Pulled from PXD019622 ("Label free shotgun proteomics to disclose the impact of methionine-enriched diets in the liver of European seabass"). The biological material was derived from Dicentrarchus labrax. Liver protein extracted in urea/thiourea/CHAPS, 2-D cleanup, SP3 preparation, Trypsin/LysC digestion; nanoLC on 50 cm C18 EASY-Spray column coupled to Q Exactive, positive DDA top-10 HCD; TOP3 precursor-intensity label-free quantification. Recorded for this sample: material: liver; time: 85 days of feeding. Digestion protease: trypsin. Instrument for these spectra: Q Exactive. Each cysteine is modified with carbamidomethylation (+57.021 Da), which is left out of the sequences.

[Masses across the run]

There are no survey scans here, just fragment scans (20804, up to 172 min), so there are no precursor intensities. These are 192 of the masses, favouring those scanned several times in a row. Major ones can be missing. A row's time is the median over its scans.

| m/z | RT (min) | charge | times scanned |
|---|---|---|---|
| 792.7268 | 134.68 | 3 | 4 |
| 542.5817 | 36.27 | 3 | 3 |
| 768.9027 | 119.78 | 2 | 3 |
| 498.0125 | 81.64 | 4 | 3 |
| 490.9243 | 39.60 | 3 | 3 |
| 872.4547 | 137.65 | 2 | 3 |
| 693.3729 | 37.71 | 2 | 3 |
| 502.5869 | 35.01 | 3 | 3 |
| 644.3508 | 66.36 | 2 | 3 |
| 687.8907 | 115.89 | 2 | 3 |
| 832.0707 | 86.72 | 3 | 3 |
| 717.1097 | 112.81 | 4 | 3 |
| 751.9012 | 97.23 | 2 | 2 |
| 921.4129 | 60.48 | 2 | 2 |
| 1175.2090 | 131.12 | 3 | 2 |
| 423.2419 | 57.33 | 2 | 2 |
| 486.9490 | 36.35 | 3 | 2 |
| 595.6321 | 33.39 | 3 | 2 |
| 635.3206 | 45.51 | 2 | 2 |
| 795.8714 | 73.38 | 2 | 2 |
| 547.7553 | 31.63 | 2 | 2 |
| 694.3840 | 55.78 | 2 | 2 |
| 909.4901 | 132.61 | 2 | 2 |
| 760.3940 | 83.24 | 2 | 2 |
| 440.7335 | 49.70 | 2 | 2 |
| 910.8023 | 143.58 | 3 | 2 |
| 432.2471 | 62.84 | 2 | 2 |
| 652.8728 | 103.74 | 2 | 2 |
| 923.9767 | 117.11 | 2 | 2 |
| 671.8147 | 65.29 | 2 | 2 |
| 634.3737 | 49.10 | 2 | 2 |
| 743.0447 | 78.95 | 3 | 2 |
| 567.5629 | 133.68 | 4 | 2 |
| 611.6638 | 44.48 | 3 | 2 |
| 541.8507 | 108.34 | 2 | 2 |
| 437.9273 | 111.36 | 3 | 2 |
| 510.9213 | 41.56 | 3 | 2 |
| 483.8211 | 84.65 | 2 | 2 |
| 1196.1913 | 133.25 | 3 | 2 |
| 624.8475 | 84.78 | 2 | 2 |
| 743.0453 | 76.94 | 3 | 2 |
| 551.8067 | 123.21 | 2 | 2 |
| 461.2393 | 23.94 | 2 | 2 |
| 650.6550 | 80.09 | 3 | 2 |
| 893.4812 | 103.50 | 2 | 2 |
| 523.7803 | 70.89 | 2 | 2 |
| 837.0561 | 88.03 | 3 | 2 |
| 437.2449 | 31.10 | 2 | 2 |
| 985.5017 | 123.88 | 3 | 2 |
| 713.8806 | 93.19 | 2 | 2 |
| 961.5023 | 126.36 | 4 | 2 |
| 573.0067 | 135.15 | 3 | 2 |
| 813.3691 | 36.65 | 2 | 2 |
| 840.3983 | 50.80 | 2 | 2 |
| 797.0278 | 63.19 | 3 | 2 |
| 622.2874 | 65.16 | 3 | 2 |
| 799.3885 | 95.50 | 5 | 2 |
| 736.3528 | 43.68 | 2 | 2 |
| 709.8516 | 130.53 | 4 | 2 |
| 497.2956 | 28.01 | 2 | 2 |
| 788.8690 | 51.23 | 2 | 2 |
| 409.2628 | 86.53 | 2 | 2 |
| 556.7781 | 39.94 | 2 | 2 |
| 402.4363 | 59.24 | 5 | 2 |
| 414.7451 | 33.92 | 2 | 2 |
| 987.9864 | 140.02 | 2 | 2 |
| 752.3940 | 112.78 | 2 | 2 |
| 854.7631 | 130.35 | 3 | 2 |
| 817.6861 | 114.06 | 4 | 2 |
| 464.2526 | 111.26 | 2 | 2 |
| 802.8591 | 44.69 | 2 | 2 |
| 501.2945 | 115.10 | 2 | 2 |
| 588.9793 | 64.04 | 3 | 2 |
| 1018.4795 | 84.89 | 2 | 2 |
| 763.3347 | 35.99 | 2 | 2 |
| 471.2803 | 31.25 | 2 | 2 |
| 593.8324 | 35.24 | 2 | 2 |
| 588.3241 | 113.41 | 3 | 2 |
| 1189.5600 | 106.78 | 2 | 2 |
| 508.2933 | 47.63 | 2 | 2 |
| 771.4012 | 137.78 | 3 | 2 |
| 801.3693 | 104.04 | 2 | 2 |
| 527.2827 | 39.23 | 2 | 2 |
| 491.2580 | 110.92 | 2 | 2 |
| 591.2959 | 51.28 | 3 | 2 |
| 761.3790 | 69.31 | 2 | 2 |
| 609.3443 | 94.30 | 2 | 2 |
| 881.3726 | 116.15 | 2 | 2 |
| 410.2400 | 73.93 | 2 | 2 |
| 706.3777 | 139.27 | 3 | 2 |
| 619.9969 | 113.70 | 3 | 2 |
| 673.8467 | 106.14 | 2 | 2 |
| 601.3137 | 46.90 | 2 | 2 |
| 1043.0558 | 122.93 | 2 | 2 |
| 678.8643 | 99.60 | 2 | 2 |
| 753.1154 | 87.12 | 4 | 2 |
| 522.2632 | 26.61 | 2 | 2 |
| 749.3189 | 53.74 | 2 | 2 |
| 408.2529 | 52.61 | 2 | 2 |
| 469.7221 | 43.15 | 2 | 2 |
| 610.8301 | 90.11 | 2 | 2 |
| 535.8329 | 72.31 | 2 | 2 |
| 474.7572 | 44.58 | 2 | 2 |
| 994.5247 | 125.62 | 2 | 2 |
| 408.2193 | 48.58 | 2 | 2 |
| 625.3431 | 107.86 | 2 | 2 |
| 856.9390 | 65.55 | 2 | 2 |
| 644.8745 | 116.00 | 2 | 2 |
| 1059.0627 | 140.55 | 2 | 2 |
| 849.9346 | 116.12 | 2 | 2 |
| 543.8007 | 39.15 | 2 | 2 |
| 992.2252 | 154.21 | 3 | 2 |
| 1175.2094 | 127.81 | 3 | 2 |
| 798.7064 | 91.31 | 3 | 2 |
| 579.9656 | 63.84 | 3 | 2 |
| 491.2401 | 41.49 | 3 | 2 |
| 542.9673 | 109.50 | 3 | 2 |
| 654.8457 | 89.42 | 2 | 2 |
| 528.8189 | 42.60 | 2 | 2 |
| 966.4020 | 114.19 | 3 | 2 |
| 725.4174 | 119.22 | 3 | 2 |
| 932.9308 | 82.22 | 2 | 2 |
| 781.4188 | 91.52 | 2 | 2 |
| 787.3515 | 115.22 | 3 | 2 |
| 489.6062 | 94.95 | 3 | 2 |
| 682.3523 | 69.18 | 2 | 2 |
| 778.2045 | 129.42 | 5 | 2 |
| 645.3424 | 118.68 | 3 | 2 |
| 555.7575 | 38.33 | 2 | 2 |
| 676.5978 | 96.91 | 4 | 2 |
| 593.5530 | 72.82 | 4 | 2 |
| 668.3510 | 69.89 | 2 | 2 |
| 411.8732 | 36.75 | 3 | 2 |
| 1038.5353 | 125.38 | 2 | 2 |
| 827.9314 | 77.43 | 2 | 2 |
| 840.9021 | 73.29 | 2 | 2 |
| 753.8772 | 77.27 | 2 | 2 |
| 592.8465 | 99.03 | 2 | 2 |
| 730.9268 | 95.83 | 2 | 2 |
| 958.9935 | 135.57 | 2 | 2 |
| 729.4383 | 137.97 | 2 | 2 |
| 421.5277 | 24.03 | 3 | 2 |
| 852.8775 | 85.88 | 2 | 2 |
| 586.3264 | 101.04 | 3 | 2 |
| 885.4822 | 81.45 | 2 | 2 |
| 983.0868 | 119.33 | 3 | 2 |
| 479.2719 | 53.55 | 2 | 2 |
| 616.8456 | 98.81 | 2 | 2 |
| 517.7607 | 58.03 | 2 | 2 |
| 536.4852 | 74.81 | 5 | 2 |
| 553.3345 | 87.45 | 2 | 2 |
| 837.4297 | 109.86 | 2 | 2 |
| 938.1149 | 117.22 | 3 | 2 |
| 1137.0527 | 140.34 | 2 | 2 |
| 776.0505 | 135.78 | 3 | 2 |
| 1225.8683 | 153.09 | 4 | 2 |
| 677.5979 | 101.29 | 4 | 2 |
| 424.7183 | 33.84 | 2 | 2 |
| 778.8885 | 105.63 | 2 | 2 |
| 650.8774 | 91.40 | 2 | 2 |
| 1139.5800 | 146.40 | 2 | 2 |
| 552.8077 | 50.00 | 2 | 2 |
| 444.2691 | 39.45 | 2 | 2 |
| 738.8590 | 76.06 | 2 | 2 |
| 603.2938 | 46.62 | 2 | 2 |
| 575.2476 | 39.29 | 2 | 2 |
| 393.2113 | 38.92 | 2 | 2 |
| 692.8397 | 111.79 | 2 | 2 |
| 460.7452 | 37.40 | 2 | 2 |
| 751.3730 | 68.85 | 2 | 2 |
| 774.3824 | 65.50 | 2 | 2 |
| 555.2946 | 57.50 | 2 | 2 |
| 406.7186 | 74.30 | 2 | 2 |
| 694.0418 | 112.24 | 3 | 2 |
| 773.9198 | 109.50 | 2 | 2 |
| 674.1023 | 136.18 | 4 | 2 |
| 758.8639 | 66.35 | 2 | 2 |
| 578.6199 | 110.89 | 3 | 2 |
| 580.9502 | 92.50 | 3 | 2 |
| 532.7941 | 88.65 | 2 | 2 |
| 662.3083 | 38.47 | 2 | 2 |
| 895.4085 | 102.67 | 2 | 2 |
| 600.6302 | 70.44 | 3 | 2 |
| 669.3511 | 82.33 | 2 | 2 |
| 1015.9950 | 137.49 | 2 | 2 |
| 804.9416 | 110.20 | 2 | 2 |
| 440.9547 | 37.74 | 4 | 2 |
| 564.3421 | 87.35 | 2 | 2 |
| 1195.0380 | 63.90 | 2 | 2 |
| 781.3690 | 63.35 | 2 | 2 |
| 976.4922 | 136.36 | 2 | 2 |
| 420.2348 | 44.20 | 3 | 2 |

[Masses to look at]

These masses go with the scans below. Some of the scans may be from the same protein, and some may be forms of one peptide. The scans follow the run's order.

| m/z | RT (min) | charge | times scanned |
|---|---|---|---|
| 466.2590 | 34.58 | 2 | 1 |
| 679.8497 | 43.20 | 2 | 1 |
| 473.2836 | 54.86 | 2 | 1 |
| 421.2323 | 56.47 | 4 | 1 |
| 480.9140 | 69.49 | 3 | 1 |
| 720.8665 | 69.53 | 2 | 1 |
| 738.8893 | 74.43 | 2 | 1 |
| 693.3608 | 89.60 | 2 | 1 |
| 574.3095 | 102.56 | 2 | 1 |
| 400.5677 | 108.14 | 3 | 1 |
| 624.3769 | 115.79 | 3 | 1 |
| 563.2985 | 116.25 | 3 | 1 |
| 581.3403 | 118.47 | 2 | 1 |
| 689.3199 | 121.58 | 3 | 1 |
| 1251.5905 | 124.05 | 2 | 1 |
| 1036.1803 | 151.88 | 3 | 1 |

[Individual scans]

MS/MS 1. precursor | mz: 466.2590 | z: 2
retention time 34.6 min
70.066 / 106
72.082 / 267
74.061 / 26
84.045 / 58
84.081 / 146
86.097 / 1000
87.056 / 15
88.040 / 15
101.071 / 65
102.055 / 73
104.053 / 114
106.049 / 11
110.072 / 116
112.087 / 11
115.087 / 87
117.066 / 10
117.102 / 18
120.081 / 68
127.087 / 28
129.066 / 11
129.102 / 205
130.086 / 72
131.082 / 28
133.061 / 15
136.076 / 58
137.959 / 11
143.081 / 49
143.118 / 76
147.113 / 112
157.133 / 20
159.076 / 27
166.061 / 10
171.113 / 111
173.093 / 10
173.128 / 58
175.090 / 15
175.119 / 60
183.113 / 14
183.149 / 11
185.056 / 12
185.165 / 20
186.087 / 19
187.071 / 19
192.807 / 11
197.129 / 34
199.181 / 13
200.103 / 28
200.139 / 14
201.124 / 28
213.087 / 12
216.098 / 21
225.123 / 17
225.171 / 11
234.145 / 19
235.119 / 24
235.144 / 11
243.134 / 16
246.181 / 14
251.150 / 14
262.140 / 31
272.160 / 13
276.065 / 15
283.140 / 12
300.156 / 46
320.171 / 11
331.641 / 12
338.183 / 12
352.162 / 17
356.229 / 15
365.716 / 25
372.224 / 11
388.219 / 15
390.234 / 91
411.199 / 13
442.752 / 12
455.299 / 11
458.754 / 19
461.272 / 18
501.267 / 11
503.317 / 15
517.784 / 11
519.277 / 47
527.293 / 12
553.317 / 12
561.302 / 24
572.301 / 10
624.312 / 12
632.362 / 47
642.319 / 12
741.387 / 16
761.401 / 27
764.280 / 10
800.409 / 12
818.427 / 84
Interpretation: LGELEGSVK (prob. 99%)
From: Myosin-10 (LOC127356306, A0A8C4I0B1)
Matched peaks:
- 72.082: V immonium
- 84.045: E-H2O immonium
- 84.081: K-NH3 immonium
- 86.097: L/I immonium
- 102.055: E immonium
- 129.102: y1-H2O
- 130.086: y1-NH3
- 143.118: a2
- 147.113: y1
- 159.076: internal GE-CO
- 171.113: b2
- 187.071: internal GE
- 225.123: internal EL-H2O
- 243.134: internal EL
- 246.181: y2
- 272.160: a3
- 300.156: b3
- 372.224: y4-H2O
- 390.234: y4
- 501.267: y5-H2O
- 519.277: y5
- 632.362: y6
- 761.401: y7
- 800.409: y8-H2O
- 818.427: y8

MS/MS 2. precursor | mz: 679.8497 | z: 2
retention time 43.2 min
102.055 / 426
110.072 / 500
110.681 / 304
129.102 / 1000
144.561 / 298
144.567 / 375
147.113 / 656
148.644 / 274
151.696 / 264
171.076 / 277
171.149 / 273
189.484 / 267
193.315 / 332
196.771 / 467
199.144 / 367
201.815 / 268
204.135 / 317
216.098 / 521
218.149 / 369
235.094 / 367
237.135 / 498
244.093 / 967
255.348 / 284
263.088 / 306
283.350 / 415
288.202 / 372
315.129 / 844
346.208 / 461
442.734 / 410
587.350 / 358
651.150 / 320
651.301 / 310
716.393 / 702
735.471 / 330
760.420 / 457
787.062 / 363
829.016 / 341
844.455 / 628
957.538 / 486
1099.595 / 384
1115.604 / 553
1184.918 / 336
Interpretation: NEASLQEQLQAK (prob. 99%)
From: FYVE and coiled-coil domain-containing protein 1 (fyco1a, A0A8C4DN04)
Matched peaks:
- 102.055: E immonium
- 129.102: y1-H2O
- 147.113: y1
- 216.098: a2
- 218.149: y2
- 244.093: b2
- 315.129: b3
- 346.208: y3
- 587.350: y5
- 716.393: y6
- 844.455: y7
- 957.538: y8
- 1115.604: y10

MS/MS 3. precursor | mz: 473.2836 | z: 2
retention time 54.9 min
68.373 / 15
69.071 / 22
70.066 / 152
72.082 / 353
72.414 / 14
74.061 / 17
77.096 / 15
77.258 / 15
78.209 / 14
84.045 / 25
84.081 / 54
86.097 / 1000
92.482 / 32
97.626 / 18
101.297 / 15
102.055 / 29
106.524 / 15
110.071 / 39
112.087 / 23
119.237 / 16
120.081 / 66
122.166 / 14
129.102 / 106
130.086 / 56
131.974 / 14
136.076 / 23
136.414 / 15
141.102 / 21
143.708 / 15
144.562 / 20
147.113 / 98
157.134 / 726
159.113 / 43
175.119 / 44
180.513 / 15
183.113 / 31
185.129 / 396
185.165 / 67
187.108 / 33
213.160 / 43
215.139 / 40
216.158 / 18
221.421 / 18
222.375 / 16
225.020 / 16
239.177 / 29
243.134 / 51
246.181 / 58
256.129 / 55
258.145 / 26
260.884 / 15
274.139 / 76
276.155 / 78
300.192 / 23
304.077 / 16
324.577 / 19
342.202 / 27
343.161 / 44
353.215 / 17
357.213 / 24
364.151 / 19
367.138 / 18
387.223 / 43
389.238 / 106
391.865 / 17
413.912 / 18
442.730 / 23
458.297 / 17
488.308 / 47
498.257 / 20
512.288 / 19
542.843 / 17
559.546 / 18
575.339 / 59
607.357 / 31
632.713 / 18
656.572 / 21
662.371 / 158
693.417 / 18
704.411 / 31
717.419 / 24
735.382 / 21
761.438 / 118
Interpretation: ALVSSVLEK (prob. 99%)
From: Peroxisomal trans-2-enoyl-CoA reductase (A0A8C4II00)
Matched peaks:
- 72.082: V immonium
- 84.045: E-H2O immonium
- 84.081: K-NH3 immonium
- 86.097: L/I immonium
- 102.055: E immonium
- 129.102: y1-H2O
- 130.086: y1-NH3
- 147.113: y1
- 157.134: a2
- 159.113: internal VS-CO
- 185.129: b2
- 185.165: internal LV-CO
- 187.108: internal VS
- 213.160: internal LV
- 215.139: internal LE-CO
- 243.134: internal LE
- 256.129: internal VSS-H2O
- 258.145: y2-H2O
- 274.139: internal VSS
- 276.155: y2
- 300.192: internal LVS
- 342.202: internal VLE
- 353.215: b4-H2O
- 387.223: internal LVSS
- 389.238: y3
- 488.308: y4
- 575.339: y5
- 662.371: y6
- 761.438: y7

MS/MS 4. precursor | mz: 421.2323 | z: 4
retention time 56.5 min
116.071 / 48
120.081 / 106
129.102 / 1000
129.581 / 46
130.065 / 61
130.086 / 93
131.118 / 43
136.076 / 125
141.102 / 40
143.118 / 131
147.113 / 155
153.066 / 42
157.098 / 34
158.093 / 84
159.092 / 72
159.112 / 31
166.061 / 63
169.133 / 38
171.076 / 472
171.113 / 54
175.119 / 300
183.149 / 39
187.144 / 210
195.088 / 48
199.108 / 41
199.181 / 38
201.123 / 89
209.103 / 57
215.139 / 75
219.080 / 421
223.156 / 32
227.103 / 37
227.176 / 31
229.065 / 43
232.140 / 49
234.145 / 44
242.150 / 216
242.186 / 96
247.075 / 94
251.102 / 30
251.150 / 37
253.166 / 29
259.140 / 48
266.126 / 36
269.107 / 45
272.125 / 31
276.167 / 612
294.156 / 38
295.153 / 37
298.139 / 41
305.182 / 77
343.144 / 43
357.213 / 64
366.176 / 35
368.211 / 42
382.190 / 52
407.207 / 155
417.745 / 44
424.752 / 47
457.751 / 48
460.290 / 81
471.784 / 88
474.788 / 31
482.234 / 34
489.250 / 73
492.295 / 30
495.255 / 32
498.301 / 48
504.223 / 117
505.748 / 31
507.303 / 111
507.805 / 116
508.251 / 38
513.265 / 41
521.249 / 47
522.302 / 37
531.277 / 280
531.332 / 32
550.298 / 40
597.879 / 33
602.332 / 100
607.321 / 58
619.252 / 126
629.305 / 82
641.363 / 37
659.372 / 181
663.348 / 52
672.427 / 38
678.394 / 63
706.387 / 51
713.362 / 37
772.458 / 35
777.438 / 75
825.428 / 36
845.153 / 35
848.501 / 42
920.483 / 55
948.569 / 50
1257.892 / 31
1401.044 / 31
Interpretation: IKDLLAHGVVDNMTR (prob. 99%)
From: Leukocyte elastase inhibitor (ILEU, E6ZI89)
Matched peaks:
- 129.581: y2-H2O++
- 158.093: y1-NH3
- 175.119: y1
- 242.186: b2
- 259.140: y2-NH3
- 266.126: internal AHG
- 276.167: y2
- 294.156: internal HGV
- 357.213: b3
- 407.207: y3
- 424.752: b8++
- 504.223: y4-NH3
- 505.748: y9-H2O++
- 521.249: y4
- 619.252: y5-NH3
- 663.348: y12++
- 848.501: b8
Likely also present: DMAGLLKPEASK (3+), giving y1 147.113, y2 234.145, b2 247.075, y3 305.182, y5 531.277, y6 659.372, y7 772.458

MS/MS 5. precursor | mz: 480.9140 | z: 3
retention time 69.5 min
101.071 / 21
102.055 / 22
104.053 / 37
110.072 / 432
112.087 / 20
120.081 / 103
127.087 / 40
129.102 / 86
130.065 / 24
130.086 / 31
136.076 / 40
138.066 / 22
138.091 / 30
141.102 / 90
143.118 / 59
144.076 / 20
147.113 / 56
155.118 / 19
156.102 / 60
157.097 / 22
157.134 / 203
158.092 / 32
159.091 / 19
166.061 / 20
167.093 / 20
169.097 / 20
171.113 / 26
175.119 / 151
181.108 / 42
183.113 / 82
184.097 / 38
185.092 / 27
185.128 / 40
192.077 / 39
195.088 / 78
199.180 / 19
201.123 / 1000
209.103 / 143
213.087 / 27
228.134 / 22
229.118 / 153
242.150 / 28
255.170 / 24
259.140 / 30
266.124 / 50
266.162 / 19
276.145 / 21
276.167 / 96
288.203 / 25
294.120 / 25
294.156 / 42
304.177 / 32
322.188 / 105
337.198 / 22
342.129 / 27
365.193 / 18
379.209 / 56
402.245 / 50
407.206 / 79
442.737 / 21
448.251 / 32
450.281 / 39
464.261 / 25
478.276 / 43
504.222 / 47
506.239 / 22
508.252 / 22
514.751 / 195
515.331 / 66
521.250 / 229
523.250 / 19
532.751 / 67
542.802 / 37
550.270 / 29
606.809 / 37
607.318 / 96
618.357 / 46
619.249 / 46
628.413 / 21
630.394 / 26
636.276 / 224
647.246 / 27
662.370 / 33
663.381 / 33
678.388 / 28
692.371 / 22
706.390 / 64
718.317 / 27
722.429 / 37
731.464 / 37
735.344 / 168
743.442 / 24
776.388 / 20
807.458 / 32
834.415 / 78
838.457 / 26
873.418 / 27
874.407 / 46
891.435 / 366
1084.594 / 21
Against scan 4, this peptide measures about 241.18 Da lighter. The peaks in common include scan 4's y1, y2, y3 and y4. Moved by the same mass: scan 4's b8 to 607.318 (b6 here).
Interpretation: DLLAHGVVDNMTR (prob. 99%)
From: Leukocyte elastase inhibitor (ILEU, E6ZI89)
Matched peaks:
- 104.053: M immonium
- 110.072: H immonium
- 112.087: R-NH3 immonium
- 129.102: internal GV-CO
- 157.097: internal GV
- 157.134: internal LA-CO
- 158.092: y1-NH3
- 167.093: internal HG-CO
- 175.119: y1
- 181.108: internal AH-CO
- 185.128: internal LA
- 195.088: internal HG
- 201.123: a2
- 209.103: internal AH
- 229.118: b2
- 259.140: y2-NH3
- 266.124: internal AHG
- 276.167: y2
- 294.156: internal HGV
- 322.188: internal LAH
- 365.193: internal AHGV
- 379.209: internal LAHG
- 407.206: y3
- 504.222: y4-NH3
- 506.239: y9-NH3++
- 514.751: y9++
- 521.250: y4
- 550.270: y10++
- 606.809: y11++
- 607.318: b6
- 619.249: y5-NH3
- 636.276: y5
- 678.388: a7
- 706.390: b7
- 718.317: y6-NH3
- 735.344: y6
- 834.415: y7
- 873.418: y8-H2O
- 874.407: y8-NH3
- 891.435: y8
Likely also present: ESDLLNLR (2+), giving y2 288.203, y3 402.245, y4 515.331, y5 628.413, y6 743.442

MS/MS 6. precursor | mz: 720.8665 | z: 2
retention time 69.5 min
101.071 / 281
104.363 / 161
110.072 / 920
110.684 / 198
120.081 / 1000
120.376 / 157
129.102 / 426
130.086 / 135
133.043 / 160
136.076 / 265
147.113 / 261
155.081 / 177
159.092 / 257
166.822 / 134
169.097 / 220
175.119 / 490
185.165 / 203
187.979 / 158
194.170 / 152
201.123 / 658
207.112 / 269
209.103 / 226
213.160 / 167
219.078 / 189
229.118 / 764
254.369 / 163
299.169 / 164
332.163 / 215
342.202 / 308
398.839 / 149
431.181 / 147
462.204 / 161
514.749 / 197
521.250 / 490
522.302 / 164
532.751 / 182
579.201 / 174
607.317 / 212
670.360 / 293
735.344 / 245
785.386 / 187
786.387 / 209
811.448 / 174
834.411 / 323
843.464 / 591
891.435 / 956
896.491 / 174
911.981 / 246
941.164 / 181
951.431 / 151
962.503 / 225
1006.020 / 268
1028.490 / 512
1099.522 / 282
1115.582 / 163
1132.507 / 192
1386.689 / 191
Same neutral mass as scan 5, in a different charge state and at about the same time. The peaks in common include scan 5's b2, b6, y1, y4, y6, y7, y8 and y9++.
Interpretation: DLLAHGVVDNMTR (prob. 99%)
From: Leukocyte elastase inhibitor (ILEU, E6ZI89)
Matched peaks:
- 110.072: H immonium
- 175.119: y1
- 201.123: a2
- 229.118: b2
- 342.202: b3
- 514.749: y9++
- 521.250: y4
- 607.317: b6
- 735.344: y6
- 834.411: y7
- 891.435: y8
- 1028.490: y9
- 1099.522: y10

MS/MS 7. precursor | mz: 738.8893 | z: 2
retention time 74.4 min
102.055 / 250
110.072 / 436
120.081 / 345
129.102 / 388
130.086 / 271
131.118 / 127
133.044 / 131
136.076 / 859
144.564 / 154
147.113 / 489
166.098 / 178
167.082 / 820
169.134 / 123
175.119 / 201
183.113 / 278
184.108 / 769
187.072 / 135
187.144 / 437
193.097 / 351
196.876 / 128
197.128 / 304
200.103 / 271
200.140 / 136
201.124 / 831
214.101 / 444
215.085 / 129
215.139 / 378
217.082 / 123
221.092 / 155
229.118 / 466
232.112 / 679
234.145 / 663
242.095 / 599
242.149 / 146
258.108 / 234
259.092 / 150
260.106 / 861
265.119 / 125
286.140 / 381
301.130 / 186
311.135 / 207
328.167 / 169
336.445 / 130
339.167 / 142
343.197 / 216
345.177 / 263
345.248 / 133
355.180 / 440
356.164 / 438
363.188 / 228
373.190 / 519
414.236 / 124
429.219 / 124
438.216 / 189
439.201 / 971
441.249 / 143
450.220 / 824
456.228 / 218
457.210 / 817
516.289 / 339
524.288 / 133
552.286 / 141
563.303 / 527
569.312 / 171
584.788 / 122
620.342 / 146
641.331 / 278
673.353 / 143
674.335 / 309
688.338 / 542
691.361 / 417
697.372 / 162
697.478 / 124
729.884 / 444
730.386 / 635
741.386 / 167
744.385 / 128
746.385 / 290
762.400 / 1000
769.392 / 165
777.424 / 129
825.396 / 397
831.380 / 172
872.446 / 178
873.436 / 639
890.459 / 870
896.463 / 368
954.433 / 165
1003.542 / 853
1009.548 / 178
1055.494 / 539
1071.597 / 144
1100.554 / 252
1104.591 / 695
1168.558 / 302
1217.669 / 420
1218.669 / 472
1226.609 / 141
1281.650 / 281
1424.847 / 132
Interpretation: QMLTLQAQLSESK (prob. 99%)
From: Myosin-10 (LOC127356306, A0A8C4I0B1)
Matched peaks:
- 102.055: E immonium
- 129.102: y1-H2O
- 130.086: y1-NH3
- 147.113: y1
- 183.113: internal LS-H2O
- 187.144: internal LT-CO
- 197.128: internal LT-H2O
- 200.103: internal QA
- 201.124: internal LS
- 215.139: internal LT
- 217.082: internal SE
- 232.112: a2
- 234.145: y2
- 242.095: b2-H2O
- 242.149: internal LQ
- 260.106: b2
- 343.197: internal TLQ
- 345.177: y3-H2O
- 355.180: b3-H2O
- 356.164: b3-NH3
- 363.188: y3
- 373.190: b3
- 414.236: internal TLQA
- 441.249: internal LQAQ
- 450.220: y4
- 456.228: b4-H2O
- 457.210: b4-NH3
- 563.303: y5
- 569.312: b5-H2O
- 673.353: y6-H2O
- 674.335: y6-NH3
- 691.361: y6
- 697.372: b6-H2O
- 729.884: precursor-H2O++
- 730.386: precursor-H2O++ M+1
- 744.385: y7-H2O
- 762.400: y7
- 769.392: b7-NH3
- 872.446: y8-H2O
- 873.436: y8-NH3
- 890.459: y8
- 896.463: b8-H2O
- 1003.542: y9
- 1009.548: b9-H2O
- 1104.591: y10
- 1217.669: y11
- 1218.669: y11 M+1
- 1226.609: b11-NH3
Likely also present: VEGYEEQVLITEHGDLGNGR (3+), giving y1 175.119, b2 229.118, b3 286.140, y5 516.289, y7 688.338, y8 825.396, y9 954.433, y10 1055.494, y12 1281.650

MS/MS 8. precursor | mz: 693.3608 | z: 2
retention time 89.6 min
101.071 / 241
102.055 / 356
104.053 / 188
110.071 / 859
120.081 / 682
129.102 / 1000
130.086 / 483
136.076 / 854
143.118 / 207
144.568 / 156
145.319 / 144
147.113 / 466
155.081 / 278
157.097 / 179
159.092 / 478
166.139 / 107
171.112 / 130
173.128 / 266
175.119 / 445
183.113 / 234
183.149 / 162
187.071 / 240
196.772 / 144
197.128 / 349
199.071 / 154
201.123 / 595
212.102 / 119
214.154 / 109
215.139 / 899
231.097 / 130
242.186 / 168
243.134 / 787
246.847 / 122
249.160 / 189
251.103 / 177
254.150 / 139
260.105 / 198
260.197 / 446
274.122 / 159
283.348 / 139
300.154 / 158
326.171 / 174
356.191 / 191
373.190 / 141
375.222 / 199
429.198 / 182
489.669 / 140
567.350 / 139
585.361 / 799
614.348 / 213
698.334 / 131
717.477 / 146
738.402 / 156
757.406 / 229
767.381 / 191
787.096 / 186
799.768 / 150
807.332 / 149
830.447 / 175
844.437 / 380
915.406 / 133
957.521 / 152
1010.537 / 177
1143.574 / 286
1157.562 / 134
Interpretation: IEGELSGDPLDLK (prob. 99%)
From: Polyamine-transporting ATPase 13A3 (LOC127376950, A0A8C4GFC1)
Matched peaks:
- 102.055: E immonium
- 129.102: y1-H2O
- 130.086: y1-NH3
- 147.113: y1
- 215.139: a2
- 242.186: y2-H2O
- 243.134: b2
- 260.197: y2
- 300.154: b3
- 326.171: internal DPL
- 375.222: y3
- 429.198: b4
- 567.350: y5-H2O
- 585.361: y5
- 757.406: y7
- 844.437: y8
- 957.521: y9
- 1143.574: y11

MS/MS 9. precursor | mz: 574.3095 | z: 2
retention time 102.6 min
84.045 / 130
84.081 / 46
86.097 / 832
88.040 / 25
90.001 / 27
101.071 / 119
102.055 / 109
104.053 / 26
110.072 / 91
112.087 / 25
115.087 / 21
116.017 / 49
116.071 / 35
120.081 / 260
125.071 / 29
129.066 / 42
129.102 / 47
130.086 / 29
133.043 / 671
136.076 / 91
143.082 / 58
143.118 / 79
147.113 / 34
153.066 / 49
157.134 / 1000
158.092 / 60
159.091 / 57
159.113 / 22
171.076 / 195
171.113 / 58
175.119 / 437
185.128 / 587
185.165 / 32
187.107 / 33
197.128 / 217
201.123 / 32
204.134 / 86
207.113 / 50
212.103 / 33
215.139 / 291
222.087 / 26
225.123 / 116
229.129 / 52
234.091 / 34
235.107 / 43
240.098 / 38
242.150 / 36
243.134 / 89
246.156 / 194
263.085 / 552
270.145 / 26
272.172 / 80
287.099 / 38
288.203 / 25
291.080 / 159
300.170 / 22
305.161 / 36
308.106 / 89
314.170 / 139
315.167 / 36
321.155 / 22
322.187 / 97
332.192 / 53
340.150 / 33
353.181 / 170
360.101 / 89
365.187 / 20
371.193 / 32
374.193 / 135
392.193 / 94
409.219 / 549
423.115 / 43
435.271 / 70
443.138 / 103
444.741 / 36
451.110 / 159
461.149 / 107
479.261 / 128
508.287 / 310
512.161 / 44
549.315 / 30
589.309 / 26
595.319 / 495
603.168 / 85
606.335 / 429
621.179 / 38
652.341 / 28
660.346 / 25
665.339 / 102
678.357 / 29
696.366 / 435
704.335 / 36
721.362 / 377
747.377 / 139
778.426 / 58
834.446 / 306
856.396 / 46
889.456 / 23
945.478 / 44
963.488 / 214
Interpretation: ALELDGNLFR (prob. 99%)
From: Myosin-10 (LOC127356306, A0A8C4I0B1)
Matched peaks:
- 84.045: E-H2O immonium
- 86.097: L/I immonium
- 88.040: D immonium
- 102.055: E immonium
- 112.087: R-NH3 immonium
- 120.081: F immonium
- 157.134: a2
- 158.092: y1-NH3
- 175.119: y1
- 185.128: b2
- 215.139: internal LE-CO
- 225.123: internal LE-H2O
- 243.134: internal LE
- 287.099: internal DGN
- 305.161: y2-NH3
- 314.170: b3
- 322.187: y2
- 435.271: y3
- 549.315: y4
- 589.309: y5-NH3
- 606.335: y5
- 704.335: y6-NH3
- 721.362: y6
- 834.446: y7
- 945.478: y8-H2O
- 963.488: y8

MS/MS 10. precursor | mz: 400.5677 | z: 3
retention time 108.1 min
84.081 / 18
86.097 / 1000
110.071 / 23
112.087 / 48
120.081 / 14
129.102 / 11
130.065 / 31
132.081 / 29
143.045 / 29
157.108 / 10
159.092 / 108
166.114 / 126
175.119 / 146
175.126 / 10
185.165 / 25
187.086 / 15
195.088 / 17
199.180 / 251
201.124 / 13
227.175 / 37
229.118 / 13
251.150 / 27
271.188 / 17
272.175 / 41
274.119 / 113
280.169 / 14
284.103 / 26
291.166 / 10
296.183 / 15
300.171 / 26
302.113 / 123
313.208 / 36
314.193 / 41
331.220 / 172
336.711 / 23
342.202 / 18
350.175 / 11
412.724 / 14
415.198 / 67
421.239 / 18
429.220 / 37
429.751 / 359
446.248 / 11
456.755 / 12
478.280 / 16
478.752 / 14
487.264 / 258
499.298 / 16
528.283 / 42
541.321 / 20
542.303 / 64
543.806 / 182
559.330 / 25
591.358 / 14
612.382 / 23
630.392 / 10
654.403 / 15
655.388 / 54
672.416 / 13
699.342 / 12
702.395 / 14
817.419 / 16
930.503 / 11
Interpretation: LLDWLLDRR (prob. 99%)
From: CDK5 regulatory subunit-associated protein 3 (CDK5RAP3, E6ZI22)
Matched peaks:
- 86.097: L/I immonium
- 112.087: R-NH3 immonium
- 157.108: y1-H2O
- 159.092: W immonium
- 166.114: y2++
- 175.119: y1
- 199.180: a2
- 201.124: internal LD-CO
- 227.175: b2
- 229.118: internal LD
- 272.175: internal WL-CO
- 274.119: internal DW-CO
- 280.169: y4++
- 300.171: internal WL
- 302.113: internal DW
- 313.208: y2-H2O
- 314.193: y2-NH3
- 331.220: y2
- 336.711: y5++
- 342.202: b3
- 415.198: internal LDW
- 421.239: y6-NH3++
- 429.220: y3-NH3
- 429.751: y6++
- 446.248: y3
- 478.752: y7-NH3++
- 487.264: y7++
- 528.283: b4
- 541.321: y4-H2O
- 542.303: y4-NH3
- 543.806: y8++
- 559.330: y4
- 654.403: y5-H2O
- 655.388: y5-NH3
- 672.416: y5

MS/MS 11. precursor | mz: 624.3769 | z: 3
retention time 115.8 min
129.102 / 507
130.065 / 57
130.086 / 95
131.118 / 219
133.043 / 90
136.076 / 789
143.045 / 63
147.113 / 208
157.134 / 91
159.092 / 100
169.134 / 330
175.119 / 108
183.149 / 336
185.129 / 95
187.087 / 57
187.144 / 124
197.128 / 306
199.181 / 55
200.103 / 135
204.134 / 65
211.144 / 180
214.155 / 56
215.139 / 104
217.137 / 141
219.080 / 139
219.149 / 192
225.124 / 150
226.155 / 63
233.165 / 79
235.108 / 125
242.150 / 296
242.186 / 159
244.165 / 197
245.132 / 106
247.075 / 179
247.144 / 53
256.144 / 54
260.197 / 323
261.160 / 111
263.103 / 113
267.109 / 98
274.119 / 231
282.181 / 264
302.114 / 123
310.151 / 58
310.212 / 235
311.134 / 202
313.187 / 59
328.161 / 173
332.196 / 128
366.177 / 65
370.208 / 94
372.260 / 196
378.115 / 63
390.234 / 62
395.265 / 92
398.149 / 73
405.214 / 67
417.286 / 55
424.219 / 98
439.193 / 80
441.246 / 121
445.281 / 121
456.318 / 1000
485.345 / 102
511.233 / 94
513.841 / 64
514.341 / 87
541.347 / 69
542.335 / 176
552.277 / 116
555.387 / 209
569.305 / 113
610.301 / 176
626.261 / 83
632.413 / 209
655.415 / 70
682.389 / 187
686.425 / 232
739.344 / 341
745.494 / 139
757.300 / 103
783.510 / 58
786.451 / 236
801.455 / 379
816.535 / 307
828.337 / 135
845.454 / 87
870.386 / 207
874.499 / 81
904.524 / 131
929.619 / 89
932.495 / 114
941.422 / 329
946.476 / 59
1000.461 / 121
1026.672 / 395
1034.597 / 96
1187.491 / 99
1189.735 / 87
Interpretation: LQQAQLYPIAIFIKPK (prob. 99%)
From: Discs, large homolog 3 (Drosophila) (A0A8C4HQ77)
Matched peaks:
- 129.102: y1-H2O
- 130.086: y1-NH3
- 136.076: Y immonium
- 147.113: y1
- 214.155: a2
- 225.124: b2-NH3
- 226.155: y2-H2O
- 242.150: b2
- 244.165: y2
- 282.181: internal PIA
- 313.187: internal AQL
- 328.161: internal QQA
- 332.196: internal AIF
- 370.208: b3
- 372.260: y3
- 395.265: internal PIAI
- 405.214: internal QLY
- 424.219: b4-NH3
- 441.246: b4
- 445.281: internal IAIF
- 485.345: y4
- 513.841: y9++
- 542.335: internal PIAIF
- 552.277: b5-NH3
- 569.305: b5
- 632.413: y5
- 655.415: internal PIAIFI
- 682.389: b6
- 745.494: y6
- 816.535: y7
- 845.454: b7
- 929.619: y8
- 1026.672: y9
- 1189.735: y10

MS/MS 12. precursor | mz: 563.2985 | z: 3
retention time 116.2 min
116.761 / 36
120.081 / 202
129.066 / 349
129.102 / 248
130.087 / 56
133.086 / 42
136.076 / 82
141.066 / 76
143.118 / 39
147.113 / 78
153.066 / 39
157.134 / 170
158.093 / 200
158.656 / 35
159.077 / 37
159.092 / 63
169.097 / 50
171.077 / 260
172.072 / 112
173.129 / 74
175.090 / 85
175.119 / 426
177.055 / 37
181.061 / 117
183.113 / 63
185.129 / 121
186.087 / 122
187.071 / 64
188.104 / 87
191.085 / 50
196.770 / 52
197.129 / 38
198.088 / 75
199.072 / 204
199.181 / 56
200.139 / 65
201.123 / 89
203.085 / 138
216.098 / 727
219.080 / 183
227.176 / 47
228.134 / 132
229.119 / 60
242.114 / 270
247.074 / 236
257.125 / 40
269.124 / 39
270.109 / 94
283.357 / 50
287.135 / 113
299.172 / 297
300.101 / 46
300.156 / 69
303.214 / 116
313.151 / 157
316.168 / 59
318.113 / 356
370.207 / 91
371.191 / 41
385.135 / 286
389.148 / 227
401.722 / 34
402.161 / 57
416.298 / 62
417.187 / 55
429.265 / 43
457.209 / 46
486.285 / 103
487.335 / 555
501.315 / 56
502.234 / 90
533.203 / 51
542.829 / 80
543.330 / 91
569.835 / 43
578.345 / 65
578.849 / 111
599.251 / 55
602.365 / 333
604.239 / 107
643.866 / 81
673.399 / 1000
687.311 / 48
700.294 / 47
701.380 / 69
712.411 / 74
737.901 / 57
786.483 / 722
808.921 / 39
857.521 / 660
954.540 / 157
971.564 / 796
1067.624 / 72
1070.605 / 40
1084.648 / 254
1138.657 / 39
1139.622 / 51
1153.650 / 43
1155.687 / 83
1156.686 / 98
Interpretation: unassigned

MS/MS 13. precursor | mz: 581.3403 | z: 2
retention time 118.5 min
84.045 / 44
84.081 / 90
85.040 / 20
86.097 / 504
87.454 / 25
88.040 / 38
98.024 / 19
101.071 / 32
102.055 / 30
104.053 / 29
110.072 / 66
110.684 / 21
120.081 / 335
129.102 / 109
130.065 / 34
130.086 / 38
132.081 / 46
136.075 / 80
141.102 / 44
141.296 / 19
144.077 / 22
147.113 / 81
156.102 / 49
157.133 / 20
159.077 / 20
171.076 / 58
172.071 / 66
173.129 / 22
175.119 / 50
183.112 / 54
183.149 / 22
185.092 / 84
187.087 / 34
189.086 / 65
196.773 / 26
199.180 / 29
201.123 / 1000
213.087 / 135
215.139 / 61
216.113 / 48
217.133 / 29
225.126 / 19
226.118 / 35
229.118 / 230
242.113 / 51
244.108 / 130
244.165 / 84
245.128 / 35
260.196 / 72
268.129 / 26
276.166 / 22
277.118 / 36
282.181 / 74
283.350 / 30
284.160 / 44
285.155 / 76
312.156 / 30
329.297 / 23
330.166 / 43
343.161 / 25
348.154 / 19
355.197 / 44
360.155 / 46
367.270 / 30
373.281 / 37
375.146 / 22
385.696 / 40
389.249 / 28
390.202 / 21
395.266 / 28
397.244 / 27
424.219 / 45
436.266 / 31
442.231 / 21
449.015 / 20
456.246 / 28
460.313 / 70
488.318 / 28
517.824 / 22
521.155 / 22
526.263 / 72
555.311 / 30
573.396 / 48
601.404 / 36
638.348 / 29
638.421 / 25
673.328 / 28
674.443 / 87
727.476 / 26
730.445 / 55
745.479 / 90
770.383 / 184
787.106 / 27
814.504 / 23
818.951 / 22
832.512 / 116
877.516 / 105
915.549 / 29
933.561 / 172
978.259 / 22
Interpretation: DITSATLSILK (prob. 99%)
From: Acylglycerol kinase, mitochondrial (agk, A0A8C4H4W5)
Matched peaks:
- 84.081: K-NH3 immonium
- 86.097: L/I immonium
- 88.040: a1
- 129.102: y1-H2O
- 130.086: y1-NH3
- 147.113: y1
- 159.077: internal SA
- 171.076: internal TS-H2O
- 189.086: internal TS
- 201.123: a2
- 215.139: internal IT
- 229.118: b2
- 260.196: y2
- 312.156: b3-H2O
- 330.166: b3
- 373.281: y3
- 460.313: y4
- 573.396: y5
- 674.443: y6
- 727.476: y7-H2O
- 745.479: y7
- 814.504: y8-H2O
- 832.512: y8
- 915.549: y9-H2O
- 933.561: y9

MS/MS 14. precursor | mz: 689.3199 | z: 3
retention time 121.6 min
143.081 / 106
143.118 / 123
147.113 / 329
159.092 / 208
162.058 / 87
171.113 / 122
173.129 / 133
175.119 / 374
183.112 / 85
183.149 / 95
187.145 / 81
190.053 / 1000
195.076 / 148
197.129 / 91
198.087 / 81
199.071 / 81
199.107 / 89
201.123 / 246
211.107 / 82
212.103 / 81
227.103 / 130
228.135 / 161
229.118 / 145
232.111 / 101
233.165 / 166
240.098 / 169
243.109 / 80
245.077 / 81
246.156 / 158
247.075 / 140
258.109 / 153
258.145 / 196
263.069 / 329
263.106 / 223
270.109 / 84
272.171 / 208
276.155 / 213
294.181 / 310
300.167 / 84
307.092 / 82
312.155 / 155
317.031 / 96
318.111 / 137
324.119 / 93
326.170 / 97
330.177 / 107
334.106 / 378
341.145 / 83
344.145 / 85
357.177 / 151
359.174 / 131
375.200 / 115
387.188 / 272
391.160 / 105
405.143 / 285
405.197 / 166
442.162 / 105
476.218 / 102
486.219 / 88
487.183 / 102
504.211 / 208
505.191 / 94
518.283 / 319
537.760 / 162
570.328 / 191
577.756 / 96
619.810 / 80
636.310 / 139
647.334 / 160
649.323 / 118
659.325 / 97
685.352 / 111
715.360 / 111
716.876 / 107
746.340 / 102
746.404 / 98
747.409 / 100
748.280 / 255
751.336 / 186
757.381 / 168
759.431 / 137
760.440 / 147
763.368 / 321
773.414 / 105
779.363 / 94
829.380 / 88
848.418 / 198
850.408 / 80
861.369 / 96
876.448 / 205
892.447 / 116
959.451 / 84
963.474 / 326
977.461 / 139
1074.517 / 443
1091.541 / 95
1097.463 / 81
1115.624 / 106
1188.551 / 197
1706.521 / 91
Interpretation: unknown
A peptide near this m/z would explain some peaks: ISHGGLEEGKPVDLLLSCVDNFEAR (4+), giving y1 175.119, b2 201.123, y2 246.156, y3 375.200, y5 636.310, y6 751.336, y7 850.408, y9 1097.463

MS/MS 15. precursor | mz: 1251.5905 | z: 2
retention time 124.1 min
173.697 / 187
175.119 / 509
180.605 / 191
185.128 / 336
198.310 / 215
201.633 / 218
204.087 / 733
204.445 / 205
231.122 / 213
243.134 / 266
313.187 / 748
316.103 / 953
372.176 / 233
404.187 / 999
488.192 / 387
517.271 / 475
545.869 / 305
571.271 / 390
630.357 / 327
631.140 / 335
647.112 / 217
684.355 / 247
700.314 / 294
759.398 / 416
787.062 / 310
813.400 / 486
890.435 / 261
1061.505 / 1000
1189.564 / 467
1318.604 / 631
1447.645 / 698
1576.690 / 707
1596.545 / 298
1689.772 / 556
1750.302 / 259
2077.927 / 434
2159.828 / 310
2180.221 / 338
Interpretation: IAQLEEELEEEQGNMELLNDR (prob. 99%)
From: Myosin-10 (LOC127356306, A0A8C4I0B1)
Matched peaks:
- 175.119: y1
- 185.128: b2
- 243.134: internal LE
- 313.187: b3
- 372.176: internal LEE
- 404.187: y3
- 517.271: y4
- 630.357: y5
- 684.355: b6
- 759.398: y6
- 813.400: b7
- 890.435: y7
- 1061.505: y9
- 1189.564: y10
- 1318.604: y11
- 1447.645: y12
- 1576.690: y13
- 1689.772: y14

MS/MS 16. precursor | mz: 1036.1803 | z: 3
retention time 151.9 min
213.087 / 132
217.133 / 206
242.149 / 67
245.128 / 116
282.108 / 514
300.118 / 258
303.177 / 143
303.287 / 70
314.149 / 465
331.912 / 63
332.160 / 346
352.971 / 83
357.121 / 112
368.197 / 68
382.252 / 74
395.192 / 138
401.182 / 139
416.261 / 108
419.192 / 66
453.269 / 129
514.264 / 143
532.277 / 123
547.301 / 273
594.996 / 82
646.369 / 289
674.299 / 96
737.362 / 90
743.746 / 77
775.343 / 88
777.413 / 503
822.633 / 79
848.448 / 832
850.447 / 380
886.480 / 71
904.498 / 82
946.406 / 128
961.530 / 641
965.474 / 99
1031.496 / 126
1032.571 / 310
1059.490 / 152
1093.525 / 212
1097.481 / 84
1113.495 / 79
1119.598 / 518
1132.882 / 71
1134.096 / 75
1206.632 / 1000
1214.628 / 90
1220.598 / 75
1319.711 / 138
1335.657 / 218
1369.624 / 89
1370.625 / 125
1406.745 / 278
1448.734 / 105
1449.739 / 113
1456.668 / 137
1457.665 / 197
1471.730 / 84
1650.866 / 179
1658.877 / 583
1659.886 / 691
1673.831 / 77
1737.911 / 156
Interpretation: LSDDDKTGNIFYSPFSISSALAMVMLGAR (prob. 99%)
From: Leukocyte elastase inhibitor (ILEU, E6ZI89)
Matched peaks:
- 217.133: internal PF-CO
- 242.149: internal LGA
- 245.128: internal PF
- 303.177: y3
- 314.149: internal SPF-H2O
- 332.160: internal SPF
- 416.261: y4
- 419.192: internal SPFS
- 532.277: internal PFSIS
- 547.301: y5
- 646.369: y6
- 674.299: b6
- 775.343: b7
- 777.413: y7
- 848.448: y8
- 946.406: b9
- 961.530: y9
- 1031.496: a10
- 1032.571: y10
- 1059.490: b10
- 1119.598: y11
- 1206.632: y12
- 1319.711: y13
- 1369.624: b12
- 1370.625: b12 M+1
- 1406.745: y14
- 1456.668: b13
- 1457.665: b13 M+1
- 1650.866: y16
- 1737.911: y17
Likely also present: DPSLPLLELQDIMTSVSGR (2+), giving b2 213.087, b3 300.118, y7 737.362, y8 850.447, y9 965.474, y10 1093.525, y12 1335.657, y13 1448.734, y15 1658.877

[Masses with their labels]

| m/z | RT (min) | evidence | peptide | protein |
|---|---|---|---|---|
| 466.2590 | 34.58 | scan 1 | LGELEGSVK | Myosin-10 (A0A8C4I0B1) |
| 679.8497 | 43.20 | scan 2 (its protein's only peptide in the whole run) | NEASLQEQLQAK | fyco1a (rests on one peptide) |
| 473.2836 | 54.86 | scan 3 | ALVSSVLEK | Peroxisomal trans-2-enoyl-CoA reductase (A0A8C4II00) |
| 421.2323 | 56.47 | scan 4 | IKDLLAHGVVDNMTR | ILEU |
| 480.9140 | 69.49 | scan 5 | DLLAHGVVDNMTR | ILEU |
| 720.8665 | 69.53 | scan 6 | DLLAHGVVDNMTR | ILEU |
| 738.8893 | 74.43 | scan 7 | QMLTLQAQLSESK | Myosin-10 (A0A8C4I0B1) |
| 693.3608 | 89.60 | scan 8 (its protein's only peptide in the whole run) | IEGELSGDPLDLK | Polyamine-transporting ATPase 13A3 (A0A8C4GFC1) (rests on one peptide) |
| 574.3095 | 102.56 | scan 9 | ALELDGNLFR | Myosin-10 (A0A8C4I0B1) |
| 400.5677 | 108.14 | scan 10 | LLDWLLDRR | CDK5RAP3 |
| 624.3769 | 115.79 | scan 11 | LQQAQLYPIAIFIKPK | Discs, large homolog 3 (Drosophila) (A0A8C4HQ77) |
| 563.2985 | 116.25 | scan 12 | unknown | - |
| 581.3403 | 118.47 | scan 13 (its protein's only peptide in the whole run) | DITSATLSILK | agk (rests on one peptide) |
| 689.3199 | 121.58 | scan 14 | unknown | - |
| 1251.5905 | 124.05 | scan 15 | IAQLEEELEEEQGNMELLNDR | Myosin-10 (A0A8C4I0B1) |
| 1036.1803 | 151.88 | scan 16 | LSDDDKTGNIFYSPFSISSALAMVMLGAR | ILEU |

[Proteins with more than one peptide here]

- Scans 1, 7, 9 and 15: 4 peptides of Myosin-10 (LOC127356306, A0A8C4I0B1). These scans cover residues 784-793, 1396-1408, 1769-1789 and 1832-1840 of its 2011 residues.
- Scans 4, 5, 6 and 16: 3 peptides of Leukocyte elastase inhibitor (ILEU, E6ZI89). These scans cover residues 22-50 and 148-162 of its 384 residues.